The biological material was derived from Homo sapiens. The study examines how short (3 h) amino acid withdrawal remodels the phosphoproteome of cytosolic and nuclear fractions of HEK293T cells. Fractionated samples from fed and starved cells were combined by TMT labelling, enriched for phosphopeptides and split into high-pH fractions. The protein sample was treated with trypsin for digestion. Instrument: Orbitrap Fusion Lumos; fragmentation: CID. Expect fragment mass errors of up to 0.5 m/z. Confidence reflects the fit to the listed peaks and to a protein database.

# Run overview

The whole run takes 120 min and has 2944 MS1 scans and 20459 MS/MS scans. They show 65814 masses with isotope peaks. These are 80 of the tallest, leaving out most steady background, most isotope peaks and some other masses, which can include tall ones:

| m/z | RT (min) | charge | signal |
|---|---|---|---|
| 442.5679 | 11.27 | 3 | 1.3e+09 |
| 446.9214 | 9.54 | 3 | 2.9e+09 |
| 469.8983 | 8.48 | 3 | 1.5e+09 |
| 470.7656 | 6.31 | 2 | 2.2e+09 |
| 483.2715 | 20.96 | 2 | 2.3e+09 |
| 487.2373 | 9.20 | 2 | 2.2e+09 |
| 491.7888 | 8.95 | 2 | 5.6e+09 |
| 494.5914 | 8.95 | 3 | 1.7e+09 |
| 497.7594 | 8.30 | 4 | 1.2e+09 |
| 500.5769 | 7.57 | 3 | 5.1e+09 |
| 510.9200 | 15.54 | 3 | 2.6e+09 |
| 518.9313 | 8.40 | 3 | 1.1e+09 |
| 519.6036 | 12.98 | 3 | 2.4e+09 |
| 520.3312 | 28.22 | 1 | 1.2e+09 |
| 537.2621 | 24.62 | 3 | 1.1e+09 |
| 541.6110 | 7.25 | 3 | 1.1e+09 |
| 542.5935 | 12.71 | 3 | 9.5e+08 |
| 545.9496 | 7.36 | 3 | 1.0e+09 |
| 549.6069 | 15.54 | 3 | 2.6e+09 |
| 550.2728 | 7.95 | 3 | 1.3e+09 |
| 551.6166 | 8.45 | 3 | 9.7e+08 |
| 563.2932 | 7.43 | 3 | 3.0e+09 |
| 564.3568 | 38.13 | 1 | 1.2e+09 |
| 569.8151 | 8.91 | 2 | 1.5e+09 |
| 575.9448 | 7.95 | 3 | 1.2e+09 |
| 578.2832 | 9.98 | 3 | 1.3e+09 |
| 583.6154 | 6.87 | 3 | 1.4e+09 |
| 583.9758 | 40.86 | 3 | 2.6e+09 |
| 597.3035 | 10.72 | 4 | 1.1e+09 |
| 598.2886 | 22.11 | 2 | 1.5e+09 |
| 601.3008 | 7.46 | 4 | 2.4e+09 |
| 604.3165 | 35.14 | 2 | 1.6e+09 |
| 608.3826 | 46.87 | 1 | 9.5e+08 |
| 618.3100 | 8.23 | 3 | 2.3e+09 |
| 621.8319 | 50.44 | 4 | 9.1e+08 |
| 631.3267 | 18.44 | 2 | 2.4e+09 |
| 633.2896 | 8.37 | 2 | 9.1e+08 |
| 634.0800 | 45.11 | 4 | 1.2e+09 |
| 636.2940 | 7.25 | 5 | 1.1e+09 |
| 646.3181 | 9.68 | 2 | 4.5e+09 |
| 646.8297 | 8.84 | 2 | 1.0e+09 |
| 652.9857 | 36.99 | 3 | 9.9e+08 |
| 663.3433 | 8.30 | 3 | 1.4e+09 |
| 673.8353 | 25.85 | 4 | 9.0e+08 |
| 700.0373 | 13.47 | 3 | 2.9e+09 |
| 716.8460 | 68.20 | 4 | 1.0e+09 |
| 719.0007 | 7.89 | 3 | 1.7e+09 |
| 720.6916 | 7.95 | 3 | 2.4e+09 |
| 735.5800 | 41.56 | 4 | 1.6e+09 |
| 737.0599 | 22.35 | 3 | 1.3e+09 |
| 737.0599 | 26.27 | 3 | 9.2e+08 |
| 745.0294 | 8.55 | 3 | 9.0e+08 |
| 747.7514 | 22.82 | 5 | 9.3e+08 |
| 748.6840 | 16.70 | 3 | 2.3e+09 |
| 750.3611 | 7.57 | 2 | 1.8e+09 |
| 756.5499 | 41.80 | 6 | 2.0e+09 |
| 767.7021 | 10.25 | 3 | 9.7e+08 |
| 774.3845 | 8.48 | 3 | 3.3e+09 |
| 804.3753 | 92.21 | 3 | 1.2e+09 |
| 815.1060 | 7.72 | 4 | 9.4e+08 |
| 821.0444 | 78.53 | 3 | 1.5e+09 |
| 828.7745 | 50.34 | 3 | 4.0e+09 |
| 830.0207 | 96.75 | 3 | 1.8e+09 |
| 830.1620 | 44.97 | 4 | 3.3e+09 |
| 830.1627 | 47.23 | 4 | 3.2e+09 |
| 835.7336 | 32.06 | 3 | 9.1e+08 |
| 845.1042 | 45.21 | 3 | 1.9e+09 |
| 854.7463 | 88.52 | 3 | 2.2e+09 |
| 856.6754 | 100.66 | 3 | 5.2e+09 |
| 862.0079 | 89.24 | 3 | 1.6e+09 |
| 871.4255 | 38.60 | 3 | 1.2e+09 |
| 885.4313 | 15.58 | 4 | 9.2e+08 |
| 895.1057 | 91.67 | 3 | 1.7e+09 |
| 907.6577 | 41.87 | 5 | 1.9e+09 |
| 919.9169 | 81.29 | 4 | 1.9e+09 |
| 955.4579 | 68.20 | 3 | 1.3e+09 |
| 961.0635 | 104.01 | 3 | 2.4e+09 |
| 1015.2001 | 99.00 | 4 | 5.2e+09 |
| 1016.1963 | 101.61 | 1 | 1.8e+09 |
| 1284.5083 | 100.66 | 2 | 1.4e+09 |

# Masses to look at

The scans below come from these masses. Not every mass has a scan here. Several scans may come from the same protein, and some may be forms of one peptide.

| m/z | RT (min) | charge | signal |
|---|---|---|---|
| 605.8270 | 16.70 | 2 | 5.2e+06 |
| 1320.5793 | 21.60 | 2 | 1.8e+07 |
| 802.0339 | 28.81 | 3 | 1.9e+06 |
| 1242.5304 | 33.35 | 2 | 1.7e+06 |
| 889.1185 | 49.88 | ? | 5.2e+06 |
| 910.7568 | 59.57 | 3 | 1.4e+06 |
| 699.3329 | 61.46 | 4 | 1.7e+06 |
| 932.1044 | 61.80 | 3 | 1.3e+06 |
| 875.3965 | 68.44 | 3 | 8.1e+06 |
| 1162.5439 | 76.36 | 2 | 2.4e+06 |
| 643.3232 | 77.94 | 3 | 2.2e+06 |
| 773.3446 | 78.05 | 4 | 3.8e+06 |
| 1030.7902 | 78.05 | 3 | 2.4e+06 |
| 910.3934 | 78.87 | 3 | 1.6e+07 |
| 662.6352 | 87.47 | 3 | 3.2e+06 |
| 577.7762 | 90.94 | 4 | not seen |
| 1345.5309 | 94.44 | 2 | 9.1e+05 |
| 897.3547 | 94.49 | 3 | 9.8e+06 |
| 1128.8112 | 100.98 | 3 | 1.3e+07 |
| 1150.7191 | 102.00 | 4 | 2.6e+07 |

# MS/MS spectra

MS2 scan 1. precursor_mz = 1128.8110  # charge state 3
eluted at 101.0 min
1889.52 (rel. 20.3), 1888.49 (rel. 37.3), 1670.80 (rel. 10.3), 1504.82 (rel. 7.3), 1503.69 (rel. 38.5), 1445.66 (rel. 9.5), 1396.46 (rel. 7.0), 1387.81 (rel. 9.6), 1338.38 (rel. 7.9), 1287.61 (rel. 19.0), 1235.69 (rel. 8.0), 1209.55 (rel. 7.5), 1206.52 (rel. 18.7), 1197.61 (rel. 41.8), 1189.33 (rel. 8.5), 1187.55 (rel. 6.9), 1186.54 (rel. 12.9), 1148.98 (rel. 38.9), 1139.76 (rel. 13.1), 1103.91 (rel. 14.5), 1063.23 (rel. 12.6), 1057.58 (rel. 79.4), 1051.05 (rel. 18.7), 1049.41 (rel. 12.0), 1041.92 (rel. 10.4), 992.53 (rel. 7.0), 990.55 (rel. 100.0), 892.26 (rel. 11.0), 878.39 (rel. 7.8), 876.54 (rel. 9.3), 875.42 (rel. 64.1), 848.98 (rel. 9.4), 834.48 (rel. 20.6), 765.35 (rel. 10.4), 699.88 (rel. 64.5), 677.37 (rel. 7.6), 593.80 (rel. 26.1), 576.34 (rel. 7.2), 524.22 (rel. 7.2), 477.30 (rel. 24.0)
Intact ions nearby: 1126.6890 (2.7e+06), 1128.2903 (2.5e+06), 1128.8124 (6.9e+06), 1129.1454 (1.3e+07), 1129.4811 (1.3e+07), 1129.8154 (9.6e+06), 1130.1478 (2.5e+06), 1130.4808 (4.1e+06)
Assignment: (+229.16)-QFDEES(+79.97)LES(+79.97)FSS(+79.97)MPDPVDPTTVTK(+229.16)
Reliability: 30%
Other contenders: (+229.16)-QFDEES(+79.97)LESFS(+79.97)S(+79.97)MPDPVDPTTVTK(+229.16), probability 30%; (+229.16)-QFDEES(+79.97)LES(+79.97)FS(+79.97)SMPDPVDPTTVTK(+229.16), probability 30%
Localization is not certain.
Fragment assignments, taking the likeliest candidate:
- y(2), 477.30
- y(3), 576.34
- y(9) 2+, 593.80
- y(4), 677.37
- y(11) 2+, 699.88
- y(12) 2+, 765.35
- y(13) 2+, 848.98
- y(6), 875.42
- y(6) 13C, 876.54
- b(5), 878.39
- y(14) 2+, 892.26
- y(7), 990.55
- y(16) 2+, 1049.41
- b(15)-H3PO4 2+, 1051.05
- y(9), 1186.54
- y(9) 13C, 1187.55
- b(17) 2+, 1197.61
- b(18)-H3PO4 2+, 1206.52
- b(8), 1287.61
- b(22)-H2O 2+, 1445.66
- b(10)-H3PO4, 1503.69
- b(10)-H3PO4 13C, 1504.82
- b(11)-H2O, 1670.80

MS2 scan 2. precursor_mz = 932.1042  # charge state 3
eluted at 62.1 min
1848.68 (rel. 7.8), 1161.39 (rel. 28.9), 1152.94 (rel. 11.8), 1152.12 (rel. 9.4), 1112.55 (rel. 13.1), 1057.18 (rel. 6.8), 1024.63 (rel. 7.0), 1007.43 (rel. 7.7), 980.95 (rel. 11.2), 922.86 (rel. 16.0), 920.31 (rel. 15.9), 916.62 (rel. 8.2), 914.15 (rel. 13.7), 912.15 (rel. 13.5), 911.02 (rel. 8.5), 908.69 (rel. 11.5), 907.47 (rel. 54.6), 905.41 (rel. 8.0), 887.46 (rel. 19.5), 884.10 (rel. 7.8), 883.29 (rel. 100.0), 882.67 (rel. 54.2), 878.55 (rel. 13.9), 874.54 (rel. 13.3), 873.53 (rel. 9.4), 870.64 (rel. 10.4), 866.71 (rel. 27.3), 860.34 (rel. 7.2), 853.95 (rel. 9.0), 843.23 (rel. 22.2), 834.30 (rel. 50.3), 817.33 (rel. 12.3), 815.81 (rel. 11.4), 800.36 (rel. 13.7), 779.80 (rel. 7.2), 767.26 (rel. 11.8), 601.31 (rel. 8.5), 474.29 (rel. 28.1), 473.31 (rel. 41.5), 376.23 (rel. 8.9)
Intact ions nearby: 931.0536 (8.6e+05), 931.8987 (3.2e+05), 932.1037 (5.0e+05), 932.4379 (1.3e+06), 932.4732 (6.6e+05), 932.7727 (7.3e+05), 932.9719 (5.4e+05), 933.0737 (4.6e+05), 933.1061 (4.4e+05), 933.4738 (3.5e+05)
Assignment: (+229.16)-IMPPVQENDNGNET(+79.97)ESEQPK(+229.16)
Reliability: 80%
Other contenders: (+229.16)-IMPPVQENDNGNETES(+79.97)EQPK(+229.16), probability 20%
Localization is not certain.
Fragment assignments, taking the likeliest candidate:
- y(1), 376.23
- y(2), 473.31
- y(3), 601.31
- b(5), 767.26
- y(12)-H3PO4 2+, 779.80
- y(5)-NH3, 800.36
- y(5), 817.33
- b(13) 2+, 834.30
- b(6)-NH3, 878.55
- b(7)-NH3, 1007.43
- b(7), 1024.63
- y(17) 2+ or b(18)-H3PO4 2+, 1112.55
- y(18)-H2O 2+, 1152.12
- b(14), 1848.68

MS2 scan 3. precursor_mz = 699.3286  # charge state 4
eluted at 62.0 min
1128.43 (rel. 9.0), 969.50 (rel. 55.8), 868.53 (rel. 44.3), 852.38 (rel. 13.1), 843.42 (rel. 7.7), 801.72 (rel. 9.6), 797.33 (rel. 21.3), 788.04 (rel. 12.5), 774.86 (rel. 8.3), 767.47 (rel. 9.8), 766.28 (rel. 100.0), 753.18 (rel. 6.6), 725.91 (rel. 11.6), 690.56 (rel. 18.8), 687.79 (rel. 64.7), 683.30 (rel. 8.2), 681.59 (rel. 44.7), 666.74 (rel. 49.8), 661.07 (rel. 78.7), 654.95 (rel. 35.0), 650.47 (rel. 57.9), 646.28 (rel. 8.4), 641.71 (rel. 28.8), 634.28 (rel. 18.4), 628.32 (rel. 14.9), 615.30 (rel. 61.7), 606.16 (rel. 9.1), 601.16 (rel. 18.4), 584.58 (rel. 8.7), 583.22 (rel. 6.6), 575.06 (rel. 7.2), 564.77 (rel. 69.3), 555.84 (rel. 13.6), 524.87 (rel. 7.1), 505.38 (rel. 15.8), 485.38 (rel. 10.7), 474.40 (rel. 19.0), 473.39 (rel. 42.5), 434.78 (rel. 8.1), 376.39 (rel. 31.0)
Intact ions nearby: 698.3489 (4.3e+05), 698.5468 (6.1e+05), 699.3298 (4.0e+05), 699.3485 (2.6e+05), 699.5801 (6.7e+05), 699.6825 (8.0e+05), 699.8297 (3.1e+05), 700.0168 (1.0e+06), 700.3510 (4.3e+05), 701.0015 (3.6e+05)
Assignment: (+229.16)-IMPPVQENDNGNETES(+79.97)EQPK(+229.16)
Reliability: 60%
Other contenders: (+229.16)-IMPPVQENDNGNET(+79.97)ESEQPK(+229.16), probability 30%
Localization is not certain.
Fragment assignments, taking the likeliest candidate:
- y(1), 376.39
- y(2), 473.39
- b(4)-H2O, 650.47

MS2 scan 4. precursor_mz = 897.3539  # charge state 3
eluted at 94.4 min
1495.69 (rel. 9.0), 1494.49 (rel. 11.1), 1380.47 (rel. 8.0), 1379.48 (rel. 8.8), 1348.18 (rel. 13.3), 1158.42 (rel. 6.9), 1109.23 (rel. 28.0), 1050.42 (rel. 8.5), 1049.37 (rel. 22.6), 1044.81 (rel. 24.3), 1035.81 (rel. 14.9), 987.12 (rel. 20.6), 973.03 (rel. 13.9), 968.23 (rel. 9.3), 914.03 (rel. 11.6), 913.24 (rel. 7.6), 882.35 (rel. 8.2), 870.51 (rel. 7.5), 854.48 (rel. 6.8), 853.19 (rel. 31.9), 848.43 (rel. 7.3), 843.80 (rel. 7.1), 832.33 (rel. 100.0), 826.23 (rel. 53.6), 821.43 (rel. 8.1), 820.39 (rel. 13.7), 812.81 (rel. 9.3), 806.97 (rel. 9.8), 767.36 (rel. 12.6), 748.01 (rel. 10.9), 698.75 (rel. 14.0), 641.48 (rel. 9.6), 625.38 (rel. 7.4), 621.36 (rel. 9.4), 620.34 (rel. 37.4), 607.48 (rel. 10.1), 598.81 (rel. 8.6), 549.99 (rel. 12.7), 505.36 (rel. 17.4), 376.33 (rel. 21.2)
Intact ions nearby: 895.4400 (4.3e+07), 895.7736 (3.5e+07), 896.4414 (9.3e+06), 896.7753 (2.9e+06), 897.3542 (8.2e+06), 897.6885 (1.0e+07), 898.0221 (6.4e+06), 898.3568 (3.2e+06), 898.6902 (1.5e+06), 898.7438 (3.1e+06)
Assignment: (+229.16)-FTM(+15.99)DLDS(+79.97)DEDFS(+79.97)DFDEK(+229.16)
Reliability: 98%
Fragment assignments:
- y(1), 376.33
- y(2), 505.36
- y(7)-H3PO4 2+, 549.99
- y(7) 2+, 598.81
- y(8)-H3PO4 2+, 607.48
- y(3), 620.34
- y(3) 13C, 621.36
- b(3), 625.38
- b(9)-H3PO4 2+, 641.48
- b(10)-H3PO4 2+, 698.75
- b(10) 2+, 748.01
- y(4), 767.36
- y(12)-H3PO4 2+, 870.51
- y(5), 882.35
- b(13)-H3PO4 2+, 913.24
- b(14)-H3PO4 2+, 987.12
- b(14) 2+, 1035.81
- b(15)-H3PO4 2+, 1044.81
- y(6), 1049.37
- y(6) 13C, 1050.42
- b(16)-H3PO4 2+, 1109.23
- b(9), 1379.48
- b(9) 13C, 1380.47
- b(10), 1494.49

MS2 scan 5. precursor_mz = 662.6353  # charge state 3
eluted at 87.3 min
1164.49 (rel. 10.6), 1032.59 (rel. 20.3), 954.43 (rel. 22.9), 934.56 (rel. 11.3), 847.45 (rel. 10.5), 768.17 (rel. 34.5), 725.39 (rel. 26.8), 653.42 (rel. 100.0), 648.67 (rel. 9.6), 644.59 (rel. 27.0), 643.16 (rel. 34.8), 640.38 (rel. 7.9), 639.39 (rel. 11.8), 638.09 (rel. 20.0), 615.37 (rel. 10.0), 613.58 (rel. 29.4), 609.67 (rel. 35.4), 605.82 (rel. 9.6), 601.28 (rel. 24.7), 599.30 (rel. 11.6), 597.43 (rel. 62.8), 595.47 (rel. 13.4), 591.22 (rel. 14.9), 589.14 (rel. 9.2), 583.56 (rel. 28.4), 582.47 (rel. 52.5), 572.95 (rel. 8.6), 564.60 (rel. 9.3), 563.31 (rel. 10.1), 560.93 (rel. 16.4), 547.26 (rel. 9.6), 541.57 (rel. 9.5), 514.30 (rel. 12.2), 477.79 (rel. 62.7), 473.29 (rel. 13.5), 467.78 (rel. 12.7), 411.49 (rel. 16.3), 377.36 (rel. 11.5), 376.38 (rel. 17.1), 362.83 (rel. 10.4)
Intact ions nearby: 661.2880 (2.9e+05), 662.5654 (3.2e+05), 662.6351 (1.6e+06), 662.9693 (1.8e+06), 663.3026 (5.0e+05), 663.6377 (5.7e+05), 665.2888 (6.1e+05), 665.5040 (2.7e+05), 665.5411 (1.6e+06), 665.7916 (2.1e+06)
Assignment: (+229.16)-NTS(+79.97)LPPLWS(+79.97)PEAER
Reliability: 55%
Other contenders: (+229.16)-NT(+79.97)SLPPLWS(+79.97)PEAER, probability 35%
Localization is not certain.
Fragment assignments, taking the likeliest candidate:
- b(7)-H3PO4 2+, 467.78
- y(7) 2+, 477.79
- b(3)-H3PO4, 514.30
- b(8)-H3PO4 2+, 560.93
- y(10)-H3PO4 2+ or y(9) 2+, 582.47
- y(5), 601.28
- b(8) 2+, 609.67
- b(9)-H3PO4 2+, 644.59
- b(4), 725.39
- y(6), 768.17
- b(7)-H3PO4, 934.56
- y(7), 954.43
- b(7), 1032.59
- y(9), 1164.49

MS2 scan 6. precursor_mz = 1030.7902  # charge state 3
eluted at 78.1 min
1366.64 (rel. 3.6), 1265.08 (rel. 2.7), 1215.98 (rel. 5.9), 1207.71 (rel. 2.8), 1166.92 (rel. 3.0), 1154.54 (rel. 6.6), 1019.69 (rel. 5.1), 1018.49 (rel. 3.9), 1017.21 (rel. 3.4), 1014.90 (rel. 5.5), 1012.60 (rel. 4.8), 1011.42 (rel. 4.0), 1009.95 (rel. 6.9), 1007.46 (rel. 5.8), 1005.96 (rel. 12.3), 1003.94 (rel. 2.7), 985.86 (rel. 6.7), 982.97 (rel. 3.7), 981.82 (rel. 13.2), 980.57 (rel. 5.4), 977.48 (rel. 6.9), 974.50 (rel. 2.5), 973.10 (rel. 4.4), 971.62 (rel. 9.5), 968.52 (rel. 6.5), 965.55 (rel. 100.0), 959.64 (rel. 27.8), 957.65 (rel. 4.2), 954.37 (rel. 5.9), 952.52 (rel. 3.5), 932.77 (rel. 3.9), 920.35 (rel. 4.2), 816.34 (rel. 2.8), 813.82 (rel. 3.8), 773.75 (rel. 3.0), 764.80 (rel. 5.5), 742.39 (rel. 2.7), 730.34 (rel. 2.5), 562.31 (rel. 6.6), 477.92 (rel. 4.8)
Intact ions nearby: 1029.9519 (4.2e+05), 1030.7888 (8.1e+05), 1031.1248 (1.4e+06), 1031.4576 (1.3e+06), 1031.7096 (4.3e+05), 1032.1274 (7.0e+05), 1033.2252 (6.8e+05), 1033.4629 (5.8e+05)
Assignment: (+229.16)-DIQRPDS(+79.97)EHGLS(+79.97)PDSENFDWK(+229.16)
Reliability: 90%
Fragment assignments:
- b(6) 2+, 477.92
- y(2), 562.31
- b(11)-H3PO4 2+, 730.34
- b(4), 742.39
- b(12)-H3PO4 2+, 813.82
- b(6), 954.37
- b(14)-H2O 2+, 959.64
- b(15) 2+, 1012.60
- y(7), 1154.54
- b(18) 2+, 1207.71
- b(19)-H3PO4 2+, 1215.98
- b(19) 2+, 1265.08
- y(9), 1366.64

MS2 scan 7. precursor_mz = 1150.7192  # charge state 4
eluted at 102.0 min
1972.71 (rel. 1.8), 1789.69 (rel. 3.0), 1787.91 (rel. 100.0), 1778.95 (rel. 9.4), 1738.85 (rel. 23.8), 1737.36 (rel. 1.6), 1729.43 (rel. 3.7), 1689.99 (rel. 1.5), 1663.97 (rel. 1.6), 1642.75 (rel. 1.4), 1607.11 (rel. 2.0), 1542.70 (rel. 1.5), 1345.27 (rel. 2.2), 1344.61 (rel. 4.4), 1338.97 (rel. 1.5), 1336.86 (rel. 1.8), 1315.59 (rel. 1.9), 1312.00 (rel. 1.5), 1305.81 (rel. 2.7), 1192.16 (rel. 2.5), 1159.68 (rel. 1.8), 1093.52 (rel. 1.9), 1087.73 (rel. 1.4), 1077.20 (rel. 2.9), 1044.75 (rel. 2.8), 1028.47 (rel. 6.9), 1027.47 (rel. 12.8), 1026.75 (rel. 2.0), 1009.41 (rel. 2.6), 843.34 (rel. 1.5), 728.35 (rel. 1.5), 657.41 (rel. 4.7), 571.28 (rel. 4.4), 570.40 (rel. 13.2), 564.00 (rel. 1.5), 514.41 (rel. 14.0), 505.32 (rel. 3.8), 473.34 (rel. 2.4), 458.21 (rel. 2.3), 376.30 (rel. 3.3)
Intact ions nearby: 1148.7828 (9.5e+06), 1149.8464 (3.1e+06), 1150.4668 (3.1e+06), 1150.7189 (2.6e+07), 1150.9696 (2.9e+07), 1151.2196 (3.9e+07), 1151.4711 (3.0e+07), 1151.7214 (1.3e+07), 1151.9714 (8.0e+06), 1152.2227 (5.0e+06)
Assignment: (+229.16)-FTM(+15.99)DLDS(+79.97)DEDFS(+79.97)DFDEK(+229.16)T(+79.97)DDEDFVPSDASPPK(+229.16)
Reliability: 30%
Other contenders: (+229.16)-FT(+79.97)M(+15.99)DLDS(+79.97)DEDFSDFDEK(+229.16)T(+79.97)DDEDFVPSDASPPK(+229.16), probability 20%; (+229.16)-FT(+79.97)M(+15.99)DLDS(+79.97)DEDFS(+79.97)DFDEK(+229.16)TDDEDFVPSDASPPK(+229.16), probability 15%; (+229.16)-FT(+79.97)M(+15.99)DLDSDEDFS(+79.97)DFDEK(+229.16)T(+79.97)DDEDFVPSDASPPK(+229.16), probability 15%
Localization is not certain.
Fragment assignments, taking the likeliest candidate:
- y(1), 376.30
- y(2), 473.34
- y(8)-H2O 2+, 505.32
- y(8) 2+, 514.41
- y(3), 570.40
- y(3) 13C, 571.28
- y(4), 657.41
- y(8)-H2O, 1009.41
- y(8), 1027.47
- y(8) 13C, 1028.47
- b(24)-NH3 2+, 1778.95
- b(14)-H3PO4, 1972.71

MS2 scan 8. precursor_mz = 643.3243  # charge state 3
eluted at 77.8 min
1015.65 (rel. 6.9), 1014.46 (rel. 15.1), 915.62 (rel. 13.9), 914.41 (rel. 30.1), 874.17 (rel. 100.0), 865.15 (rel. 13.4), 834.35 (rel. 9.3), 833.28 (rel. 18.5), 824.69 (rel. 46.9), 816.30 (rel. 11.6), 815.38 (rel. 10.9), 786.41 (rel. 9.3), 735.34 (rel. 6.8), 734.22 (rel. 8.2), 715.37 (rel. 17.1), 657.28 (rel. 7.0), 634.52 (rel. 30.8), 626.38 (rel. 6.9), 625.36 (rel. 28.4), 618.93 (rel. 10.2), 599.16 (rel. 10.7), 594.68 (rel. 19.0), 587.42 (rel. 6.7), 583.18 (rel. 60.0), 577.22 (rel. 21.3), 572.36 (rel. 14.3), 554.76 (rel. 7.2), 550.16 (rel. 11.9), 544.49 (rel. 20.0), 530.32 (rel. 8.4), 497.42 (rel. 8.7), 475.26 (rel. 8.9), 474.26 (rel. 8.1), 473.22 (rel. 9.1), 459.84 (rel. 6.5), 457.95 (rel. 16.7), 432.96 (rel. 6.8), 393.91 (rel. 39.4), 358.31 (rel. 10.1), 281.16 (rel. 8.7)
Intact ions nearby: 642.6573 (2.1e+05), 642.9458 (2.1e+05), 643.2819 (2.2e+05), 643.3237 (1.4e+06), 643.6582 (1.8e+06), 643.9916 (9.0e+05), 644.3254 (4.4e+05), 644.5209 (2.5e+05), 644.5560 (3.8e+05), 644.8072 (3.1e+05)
Assignment: (+229.16)-IDSVAAQPTATS(+79.97)PVVY
Reliability: 50%
Other contenders: (+229.16)-IDSVAAQPT(+79.97)ATSPVVY, probability 20%; (+229.16)-IDSVAAQPTAT(+79.97)SPVVY, probability 15%
Localization is not certain.
Fragment assignments, taking the likeliest candidate:
- y(2), 281.16
- b(5) 2+, 358.31
- b(6) 2+, 393.91
- b(8)-H2O 2+, 497.42
- b(10)-H2O 2+, 583.18
- b(5), 715.37
- b(6), 786.41
- b(14)-H2O 2+, 815.38
- y(7), 816.30
- b(14) 2+, 824.69
- b(15)-H2O 2+, 865.15
- b(15) 2+, 874.17
- b(7), 914.41
- y(9), 1014.46
- y(9) 13C, 1015.65

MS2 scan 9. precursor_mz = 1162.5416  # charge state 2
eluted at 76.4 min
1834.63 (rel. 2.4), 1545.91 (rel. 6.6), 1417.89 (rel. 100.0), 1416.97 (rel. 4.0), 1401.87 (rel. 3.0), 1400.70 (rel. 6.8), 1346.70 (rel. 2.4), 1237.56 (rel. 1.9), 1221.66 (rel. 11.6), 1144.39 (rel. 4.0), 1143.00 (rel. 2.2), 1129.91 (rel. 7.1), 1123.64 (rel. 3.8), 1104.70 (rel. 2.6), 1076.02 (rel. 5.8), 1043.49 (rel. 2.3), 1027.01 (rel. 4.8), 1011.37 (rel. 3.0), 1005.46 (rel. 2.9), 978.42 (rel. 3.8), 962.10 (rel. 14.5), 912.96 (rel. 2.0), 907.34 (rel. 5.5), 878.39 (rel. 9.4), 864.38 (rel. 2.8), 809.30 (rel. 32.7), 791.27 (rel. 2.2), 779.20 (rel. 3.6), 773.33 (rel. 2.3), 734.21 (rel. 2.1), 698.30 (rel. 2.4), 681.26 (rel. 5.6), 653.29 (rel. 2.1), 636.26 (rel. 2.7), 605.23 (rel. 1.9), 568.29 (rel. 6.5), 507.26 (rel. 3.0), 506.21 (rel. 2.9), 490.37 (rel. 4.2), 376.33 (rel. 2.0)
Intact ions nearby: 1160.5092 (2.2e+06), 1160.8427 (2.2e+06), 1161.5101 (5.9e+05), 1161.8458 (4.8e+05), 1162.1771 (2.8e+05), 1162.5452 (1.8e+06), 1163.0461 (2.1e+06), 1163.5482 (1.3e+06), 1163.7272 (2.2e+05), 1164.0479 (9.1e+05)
Assignment: (+42.01)-MEVS(+79.97)PLQPVNENM(+15.99)QVNK(+229.16)
Reliability: 99%
Fragment assignments:
- y(1), 376.33
- y(2), 490.37
- b(5)-H3PO4, 568.29
- b(6)-H3PO4, 681.26
- y(11) 2+, 773.33
- b(6), 779.20
- b(7)-H3PO4, 809.30
- y(5), 864.38
- y(13) 2+, 878.39
- b(7), 907.34
- y(14)-H3PO4 2+, 912.96
- y(14) 2+, 962.10
- y(6), 978.42
- b(9)-H3PO4, 1005.46
- y(16)-H3PO4 2+, 1027.01
- y(16) 2+, 1076.02
- y(8), 1221.66
- b(11), 1346.70
- y(10)-NH3, 1400.70
- y(10)-NH3 13C, 1401.87
- y(10), 1417.89
- y(11), 1545.91
- b(15), 1834.63

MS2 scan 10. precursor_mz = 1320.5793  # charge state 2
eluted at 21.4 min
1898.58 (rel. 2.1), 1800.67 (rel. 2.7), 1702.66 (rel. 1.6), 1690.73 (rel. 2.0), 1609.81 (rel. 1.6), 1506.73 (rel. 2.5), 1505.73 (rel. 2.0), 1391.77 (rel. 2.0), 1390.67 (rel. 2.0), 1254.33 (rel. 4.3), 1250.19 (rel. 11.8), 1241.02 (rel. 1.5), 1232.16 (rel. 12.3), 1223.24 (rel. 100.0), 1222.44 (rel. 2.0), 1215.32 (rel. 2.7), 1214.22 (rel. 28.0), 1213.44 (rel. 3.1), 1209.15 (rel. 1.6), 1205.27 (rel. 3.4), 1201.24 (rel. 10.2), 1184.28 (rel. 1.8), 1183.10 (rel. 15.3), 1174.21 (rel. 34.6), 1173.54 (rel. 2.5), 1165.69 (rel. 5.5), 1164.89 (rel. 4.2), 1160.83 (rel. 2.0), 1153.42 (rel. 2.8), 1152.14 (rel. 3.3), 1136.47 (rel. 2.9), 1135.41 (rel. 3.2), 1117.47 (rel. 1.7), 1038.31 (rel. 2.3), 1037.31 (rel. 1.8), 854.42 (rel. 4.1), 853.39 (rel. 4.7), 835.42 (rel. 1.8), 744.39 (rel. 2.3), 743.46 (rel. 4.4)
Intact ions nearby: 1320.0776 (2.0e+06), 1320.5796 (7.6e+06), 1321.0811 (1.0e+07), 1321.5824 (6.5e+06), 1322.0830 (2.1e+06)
Assignment: (+229.16)-RK(+229.16)PS(+79.97)TS(+79.97)DDSDS(+79.97)NFEK(+229.16)
Reliability: 35%
Other contenders: (+229.16)-RK(+229.16)PS(+79.97)T(+79.97)SDDSDS(+79.97)NFEK(+229.16), probability 25%; (+229.16)-RK(+229.16)PST(+79.97)S(+79.97)DDSDS(+79.97)NFEK(+229.16), probability 20%; (+229.16)-RK(+229.16)PS(+79.97)TS(+79.97)DDS(+79.97)DSNFEK(+229.16), probability 5%
Localization is not certain.
Fragment assignments, taking the likeliest candidate:
- b(2), 743.46
- b(2) 13C, 744.39
- y(5)-H3PO4, 835.42
- y(7)-H3PO4, 1037.31
- y(7)-H2O, 1117.47
- y(7), 1135.41
- y(7) 13C, 1136.47
- y(8), 1250.19
- b(7), 1390.67
- b(7) 13C, 1391.77
- b(8), 1505.73
- b(10)-H3PO4, 1609.81
- b(10)-NH3, 1690.73
- y(12)-H3PO4, 1702.66
- y(12), 1800.67

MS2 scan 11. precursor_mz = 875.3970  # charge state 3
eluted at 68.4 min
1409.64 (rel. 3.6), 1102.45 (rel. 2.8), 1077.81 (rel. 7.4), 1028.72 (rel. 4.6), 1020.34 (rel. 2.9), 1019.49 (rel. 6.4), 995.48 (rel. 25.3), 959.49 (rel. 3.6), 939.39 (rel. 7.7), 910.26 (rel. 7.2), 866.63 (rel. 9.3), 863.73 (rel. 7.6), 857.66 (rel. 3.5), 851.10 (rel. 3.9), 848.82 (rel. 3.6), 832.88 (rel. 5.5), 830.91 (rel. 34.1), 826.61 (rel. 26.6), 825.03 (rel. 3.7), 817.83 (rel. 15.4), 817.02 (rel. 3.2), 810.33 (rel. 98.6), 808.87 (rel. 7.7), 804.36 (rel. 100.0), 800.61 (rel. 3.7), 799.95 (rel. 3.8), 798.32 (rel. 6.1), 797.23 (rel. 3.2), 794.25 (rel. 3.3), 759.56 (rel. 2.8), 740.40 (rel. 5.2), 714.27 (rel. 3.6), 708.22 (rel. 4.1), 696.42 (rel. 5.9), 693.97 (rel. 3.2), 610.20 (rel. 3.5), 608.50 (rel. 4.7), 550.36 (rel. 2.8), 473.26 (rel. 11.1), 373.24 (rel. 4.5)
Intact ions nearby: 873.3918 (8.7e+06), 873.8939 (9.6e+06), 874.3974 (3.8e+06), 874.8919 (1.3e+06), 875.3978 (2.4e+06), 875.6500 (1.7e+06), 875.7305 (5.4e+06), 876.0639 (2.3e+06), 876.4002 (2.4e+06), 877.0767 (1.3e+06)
Assignment: (+229.16)-LEESASFESLSPSS(+79.97)RPAS(+79.97)PTR
Reliability: 35%
Other contenders: (+229.16)-LEESASFESLSPS(+79.97)SRPAS(+79.97)PTR, probability 25%; (+229.16)-LEESAS(+79.97)FESLSPSSRPAS(+79.97)PTR, probability 10%; (+229.16)-LEESASFESLS(+79.97)PSSRPAS(+79.97)PTR, probability 5%
Localization is not certain.
Fragment assignments, taking the likeliest candidate:
- y(3), 373.24
- y(10) 2+, 608.50
- y(6)-H3PO4, 610.20
- b(11)-H2O 2+, 696.42
- b(5), 759.56
- b(15)-H3PO4 2+, 910.26
- b(18)-H3PO4 2+, 1077.81
- b(11), 1409.64

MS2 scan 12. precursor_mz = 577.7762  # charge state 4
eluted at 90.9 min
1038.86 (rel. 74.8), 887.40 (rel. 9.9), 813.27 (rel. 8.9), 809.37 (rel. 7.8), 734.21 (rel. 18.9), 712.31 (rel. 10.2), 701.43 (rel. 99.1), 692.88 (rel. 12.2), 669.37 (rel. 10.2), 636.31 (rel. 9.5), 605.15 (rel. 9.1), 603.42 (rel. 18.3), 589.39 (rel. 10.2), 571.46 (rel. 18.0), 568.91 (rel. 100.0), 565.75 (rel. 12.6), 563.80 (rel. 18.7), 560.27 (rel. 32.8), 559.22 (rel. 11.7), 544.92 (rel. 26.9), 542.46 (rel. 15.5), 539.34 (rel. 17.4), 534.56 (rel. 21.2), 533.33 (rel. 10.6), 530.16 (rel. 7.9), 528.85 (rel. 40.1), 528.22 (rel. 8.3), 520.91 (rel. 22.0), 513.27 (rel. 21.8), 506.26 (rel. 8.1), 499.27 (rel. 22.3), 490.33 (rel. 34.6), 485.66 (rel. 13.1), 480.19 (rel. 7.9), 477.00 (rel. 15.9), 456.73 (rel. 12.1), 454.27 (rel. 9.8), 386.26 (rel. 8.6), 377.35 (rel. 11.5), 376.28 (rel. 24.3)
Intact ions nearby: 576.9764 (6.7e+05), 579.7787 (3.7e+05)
Assignment: (+42.01)-MEVS(+79.97)PLQPVNENMQVNK(+229.16)
Reliability: 90%
Fragment assignments:
- y(1), 376.28
- y(2), 490.33
- b(10)-H3PO4 2+, 560.27
- b(4), 568.91
- y(3)-H2O, 571.46
- y(3), 589.39
- y(8) 2+, 603.42
- y(10) 2+, 701.43
- b(7)-H3PO4, 809.37

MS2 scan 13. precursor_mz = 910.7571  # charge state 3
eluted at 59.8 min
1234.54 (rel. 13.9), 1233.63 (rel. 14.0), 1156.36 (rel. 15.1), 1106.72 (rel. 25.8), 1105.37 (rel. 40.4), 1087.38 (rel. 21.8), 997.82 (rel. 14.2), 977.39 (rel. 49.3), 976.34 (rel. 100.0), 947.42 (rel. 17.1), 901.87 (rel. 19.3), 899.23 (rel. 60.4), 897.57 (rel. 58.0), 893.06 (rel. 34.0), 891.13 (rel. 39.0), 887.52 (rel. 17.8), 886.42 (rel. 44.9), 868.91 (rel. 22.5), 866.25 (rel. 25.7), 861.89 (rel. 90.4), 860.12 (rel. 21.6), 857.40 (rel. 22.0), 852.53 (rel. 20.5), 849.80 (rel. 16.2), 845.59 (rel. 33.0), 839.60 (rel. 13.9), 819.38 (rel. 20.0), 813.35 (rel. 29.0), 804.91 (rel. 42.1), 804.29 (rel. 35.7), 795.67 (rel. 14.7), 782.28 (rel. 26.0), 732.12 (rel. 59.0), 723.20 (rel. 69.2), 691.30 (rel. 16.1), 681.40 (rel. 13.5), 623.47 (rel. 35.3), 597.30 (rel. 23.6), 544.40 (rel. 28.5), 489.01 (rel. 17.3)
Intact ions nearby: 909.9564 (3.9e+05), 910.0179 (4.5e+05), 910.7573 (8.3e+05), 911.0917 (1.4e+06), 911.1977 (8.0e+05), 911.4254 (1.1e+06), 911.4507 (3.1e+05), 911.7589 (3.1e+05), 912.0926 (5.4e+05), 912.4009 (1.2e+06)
Assignment: (+229.16)-NTVFQQGTQQTYEPDS(+79.97)PPEVR
Reliability: 90%
Fragment assignments:
- y(5), 597.30
- b(10) 2+, 681.40
- b(4), 691.30
- b(11) 2+, 732.12
- b(12)-H2O 2+ or y(13)-H2O 2+, 804.29
- y(13) 2+ or b(12) 2+, 813.35
- b(5), 819.38
- b(13)-H2O 2+, 868.91
- b(6), 947.42
- y(8), 976.34
- y(8) 13C, 977.39
- y(9)-H2O, 1087.38
- y(9), 1105.37
- b(9), 1233.63

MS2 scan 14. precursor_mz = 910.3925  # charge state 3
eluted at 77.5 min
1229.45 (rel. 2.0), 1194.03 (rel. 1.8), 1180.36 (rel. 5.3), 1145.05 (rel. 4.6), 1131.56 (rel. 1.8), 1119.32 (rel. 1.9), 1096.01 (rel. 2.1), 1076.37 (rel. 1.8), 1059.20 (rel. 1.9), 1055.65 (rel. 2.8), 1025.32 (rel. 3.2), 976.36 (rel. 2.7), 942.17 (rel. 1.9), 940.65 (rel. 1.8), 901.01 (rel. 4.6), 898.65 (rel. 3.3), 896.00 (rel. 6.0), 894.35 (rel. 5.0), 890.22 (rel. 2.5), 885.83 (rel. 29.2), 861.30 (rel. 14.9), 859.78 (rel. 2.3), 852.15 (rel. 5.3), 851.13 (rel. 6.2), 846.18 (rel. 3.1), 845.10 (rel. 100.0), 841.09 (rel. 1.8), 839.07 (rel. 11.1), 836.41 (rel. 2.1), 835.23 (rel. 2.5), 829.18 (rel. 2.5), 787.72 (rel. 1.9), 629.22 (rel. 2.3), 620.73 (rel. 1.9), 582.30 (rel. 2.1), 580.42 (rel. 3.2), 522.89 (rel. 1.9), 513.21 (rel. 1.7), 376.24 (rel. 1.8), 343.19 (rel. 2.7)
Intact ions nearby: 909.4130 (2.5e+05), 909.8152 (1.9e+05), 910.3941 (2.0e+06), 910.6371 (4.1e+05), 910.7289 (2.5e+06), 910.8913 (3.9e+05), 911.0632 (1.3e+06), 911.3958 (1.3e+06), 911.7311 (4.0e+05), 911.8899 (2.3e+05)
Assignment: (+229.16)-S(+79.97)K(+229.16)GESDDFHMDFDS(+79.97)AVAPR
Reliability: 70%
Other contenders: (+229.16)-SK(+229.16)GES(+79.97)DDFHMDFDS(+79.97)AVAPR, probability 30%
Localization is not certain.
Fragment assignments, taking the likeliest candidate:
- y(3), 343.19
- b(7)-H3PO4 2+, 580.42
- y(6)-H3PO4, 582.30
- b(7) 2+, 629.22
- b(11)-H3PO4 2+, 845.10
- b(11)-NH3 2+ or b(11)-H2O 2+, 885.83
- b(11) 2+, 894.35
- b(13)-H3PO4 2+, 976.36
- b(13) 2+, 1025.32
- b(16)-H3PO4 2+, 1145.05
- b(17)-H3PO4 2+, 1180.36

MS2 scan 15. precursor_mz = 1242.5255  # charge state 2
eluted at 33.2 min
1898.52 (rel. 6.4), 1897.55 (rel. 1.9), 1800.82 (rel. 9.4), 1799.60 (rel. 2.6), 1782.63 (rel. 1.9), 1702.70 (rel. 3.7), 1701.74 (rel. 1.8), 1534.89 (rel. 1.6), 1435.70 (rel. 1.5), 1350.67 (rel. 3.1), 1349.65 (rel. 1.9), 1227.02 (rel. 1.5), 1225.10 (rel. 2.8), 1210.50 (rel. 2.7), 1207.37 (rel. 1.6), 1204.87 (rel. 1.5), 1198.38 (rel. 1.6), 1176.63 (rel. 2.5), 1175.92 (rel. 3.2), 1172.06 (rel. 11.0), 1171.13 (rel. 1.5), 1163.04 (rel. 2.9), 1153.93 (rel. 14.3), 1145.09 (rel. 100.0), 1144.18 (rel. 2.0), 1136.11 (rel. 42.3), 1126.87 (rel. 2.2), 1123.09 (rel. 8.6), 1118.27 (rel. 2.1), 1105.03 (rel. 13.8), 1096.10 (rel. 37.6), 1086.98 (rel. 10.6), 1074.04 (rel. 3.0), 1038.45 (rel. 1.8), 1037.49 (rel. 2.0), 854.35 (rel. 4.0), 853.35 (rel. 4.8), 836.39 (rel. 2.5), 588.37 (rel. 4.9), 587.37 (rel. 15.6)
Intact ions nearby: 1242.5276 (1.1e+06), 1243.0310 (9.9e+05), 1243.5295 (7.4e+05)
Assignment: (+229.16)-K(+229.16)PS(+79.97)TS(+79.97)DDS(+79.97)DSNFEK(+229.16)
Reliability: 45%
Other contenders: (+229.16)-K(+229.16)PST(+79.97)S(+79.97)DDS(+79.97)DSNFEK(+229.16), probability 35%
Localization is not certain.
Fragment assignments, taking the likeliest candidate:
- b(1), 587.37
- b(1) 13C, 588.37
- y(5)-NH3, 836.39
- y(5), 853.35
- y(7)-H3PO4, 1037.49
- y(7)-NH3, 1118.27
- b(7), 1349.65
- y(12)-H3PO4, 1702.70
- y(13)-H3PO4, 1799.60
- y(12), 1800.82

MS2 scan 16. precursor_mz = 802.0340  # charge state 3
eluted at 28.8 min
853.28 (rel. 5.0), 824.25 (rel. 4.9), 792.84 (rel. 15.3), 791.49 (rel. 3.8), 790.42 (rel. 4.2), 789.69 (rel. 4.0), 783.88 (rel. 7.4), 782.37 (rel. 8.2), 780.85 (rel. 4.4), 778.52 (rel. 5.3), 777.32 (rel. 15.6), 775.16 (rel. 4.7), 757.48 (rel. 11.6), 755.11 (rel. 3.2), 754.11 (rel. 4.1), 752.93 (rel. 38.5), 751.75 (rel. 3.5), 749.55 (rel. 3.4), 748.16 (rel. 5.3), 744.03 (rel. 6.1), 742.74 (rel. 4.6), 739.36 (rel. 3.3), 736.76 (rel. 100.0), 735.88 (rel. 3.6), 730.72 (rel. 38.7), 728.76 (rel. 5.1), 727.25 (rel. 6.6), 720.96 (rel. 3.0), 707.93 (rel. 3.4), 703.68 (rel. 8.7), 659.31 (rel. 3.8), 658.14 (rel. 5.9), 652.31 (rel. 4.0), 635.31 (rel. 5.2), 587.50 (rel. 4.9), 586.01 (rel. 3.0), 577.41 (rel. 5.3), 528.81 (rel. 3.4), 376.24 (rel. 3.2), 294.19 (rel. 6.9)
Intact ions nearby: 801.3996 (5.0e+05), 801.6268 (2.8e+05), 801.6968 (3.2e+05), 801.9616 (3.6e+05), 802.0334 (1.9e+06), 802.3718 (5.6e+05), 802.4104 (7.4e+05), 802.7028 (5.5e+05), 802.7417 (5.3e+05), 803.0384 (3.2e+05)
Assignment: (+229.16)-K(+229.16)PSTS(+79.97)DDS(+79.97)DSNFEK(+229.16)
Reliability: 50%
Other contenders: (+229.16)-K(+229.16)PS(+79.97)TSDDS(+79.97)DSNFEK(+229.16), probability 15%; (+229.16)-K(+229.16)PS(+79.97)TSDDSDS(+79.97)NFEK(+229.16), probability 10%; (+229.16)-K(+229.16)PSTS(+79.97)DDSDS(+79.97)NFEK(+229.16), probability 5%
Localization is not certain.
Fragment assignments, taking the likeliest candidate:
- y(1), 376.24
- b(6)-H3PO4 2+, 528.81
- b(1), 587.50
- y(3), 652.31
- b(9)-H3PO4 2+, 727.25

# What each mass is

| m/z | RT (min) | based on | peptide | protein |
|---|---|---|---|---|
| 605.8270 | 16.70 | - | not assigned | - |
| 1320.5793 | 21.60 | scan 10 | (+229.16)-RK(+229.16)PS(+79.97)TS(+79.97)DDSDS(+79.97)NFEK(+229.16) (only a guess) | TOP2A, if the peptide is right |
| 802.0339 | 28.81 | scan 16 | (+229.16)-K(+229.16)PSTS(+79.97)DDS(+79.97)DSNFEK(+229.16) (only a guess) | TOP2A, if the peptide is right |
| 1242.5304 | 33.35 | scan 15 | (+229.16)-K(+229.16)PS(+79.97)TS(+79.97)DDS(+79.97)DSNFEK(+229.16) (only a guess) | TOP2A, if the peptide is right |
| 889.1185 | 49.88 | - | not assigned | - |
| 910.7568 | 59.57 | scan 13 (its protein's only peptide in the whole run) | (+229.16)-NTVFQQGTQQTYEPDS(+79.97)PPEVR | ZGRF1 (rests on one peptide) |
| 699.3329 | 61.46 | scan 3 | (+229.16)-IMPPVQENDNGNETES(+79.97)EQPK(+229.16) (site uncertain) | APC |
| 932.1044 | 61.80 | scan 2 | (+229.16)-IMPPVQENDNGNET(+79.97)ESEQPK(+229.16) (site uncertain) | APC |
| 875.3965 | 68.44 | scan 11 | (+229.16)-LEESASFESLSPSS(+79.97)RPAS(+79.97)PTR (only a guess) | APC, if the peptide is right |
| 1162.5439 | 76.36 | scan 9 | (+42.01)-MEVS(+79.97)PLQPVNENM(+15.99)QVNK(+229.16) | TOP2A |
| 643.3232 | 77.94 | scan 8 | (+229.16)-IDSVAAQPTATS(+79.97)PVVY (site uncertain) | NUP153 |
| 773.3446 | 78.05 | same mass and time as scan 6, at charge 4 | (+229.16)-DIQRPDS(+79.97)EHGLS(+79.97)PDSENFDWK(+229.16) | APC |
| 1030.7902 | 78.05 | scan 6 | (+229.16)-DIQRPDS(+79.97)EHGLS(+79.97)PDSENFDWK(+229.16) | APC |
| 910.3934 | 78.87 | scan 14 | (+229.16)-S(+79.97)K(+229.16)GESDDFHMDFDS(+79.97)AVAPR (site uncertain) | TOP2A |
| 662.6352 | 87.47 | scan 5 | (+229.16)-NTS(+79.97)LPPLWS(+79.97)PEAER (site uncertain) | NUP153 |
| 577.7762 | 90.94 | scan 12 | (+42.01)-MEVS(+79.97)PLQPVNENMQVNK(+229.16) | TOP2A |
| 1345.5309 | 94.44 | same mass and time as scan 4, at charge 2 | (+229.16)-FTM(+15.99)DLDS(+79.97)DEDFS(+79.97)DFDEK(+229.16) | TOP2A |
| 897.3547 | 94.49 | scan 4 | (+229.16)-FTM(+15.99)DLDS(+79.97)DEDFS(+79.97)DFDEK(+229.16) | TOP2A |
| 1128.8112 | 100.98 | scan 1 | (+229.16)-QFDEES(+79.97)LES(+79.97)FSS(+79.97)MPDPVDPTTVTK(+229.16) (site uncertain) | PCM1 |
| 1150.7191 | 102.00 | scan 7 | (+229.16)-FTM(+15.99)DLDS(+79.97)DEDFS(+79.97)DFDEK(+229.16)T(+79.97)DDEDFVPSDASPPK(+229.16) (only a guess) | TOP2A, if the peptide is right |

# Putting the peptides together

- Scans 2, 3 and 6: 2 peptides of Adenomatous polyposis coli protein (APC, P25054). These scans cover residues 1524-1543 and 2082-2102 of its 2843 residues. Scan 11 may belong here too.
- Scans 4, 9, 12 and 14: 3 peptides of DNA topoisomerase 2-alpha (TOP2A, P11388). These scans cover residues 1-17, 1326-1342 and 1491-1509 of its 1531 residues. Scans 7, 10, 15 and 16 may belong here too.
- Scans 5 and 8: 2 peptides of Nuclear pore complex protein Nup153 (NUP153, P49790). These scans cover residues 201-214 and 622-637 of its 1475 residues.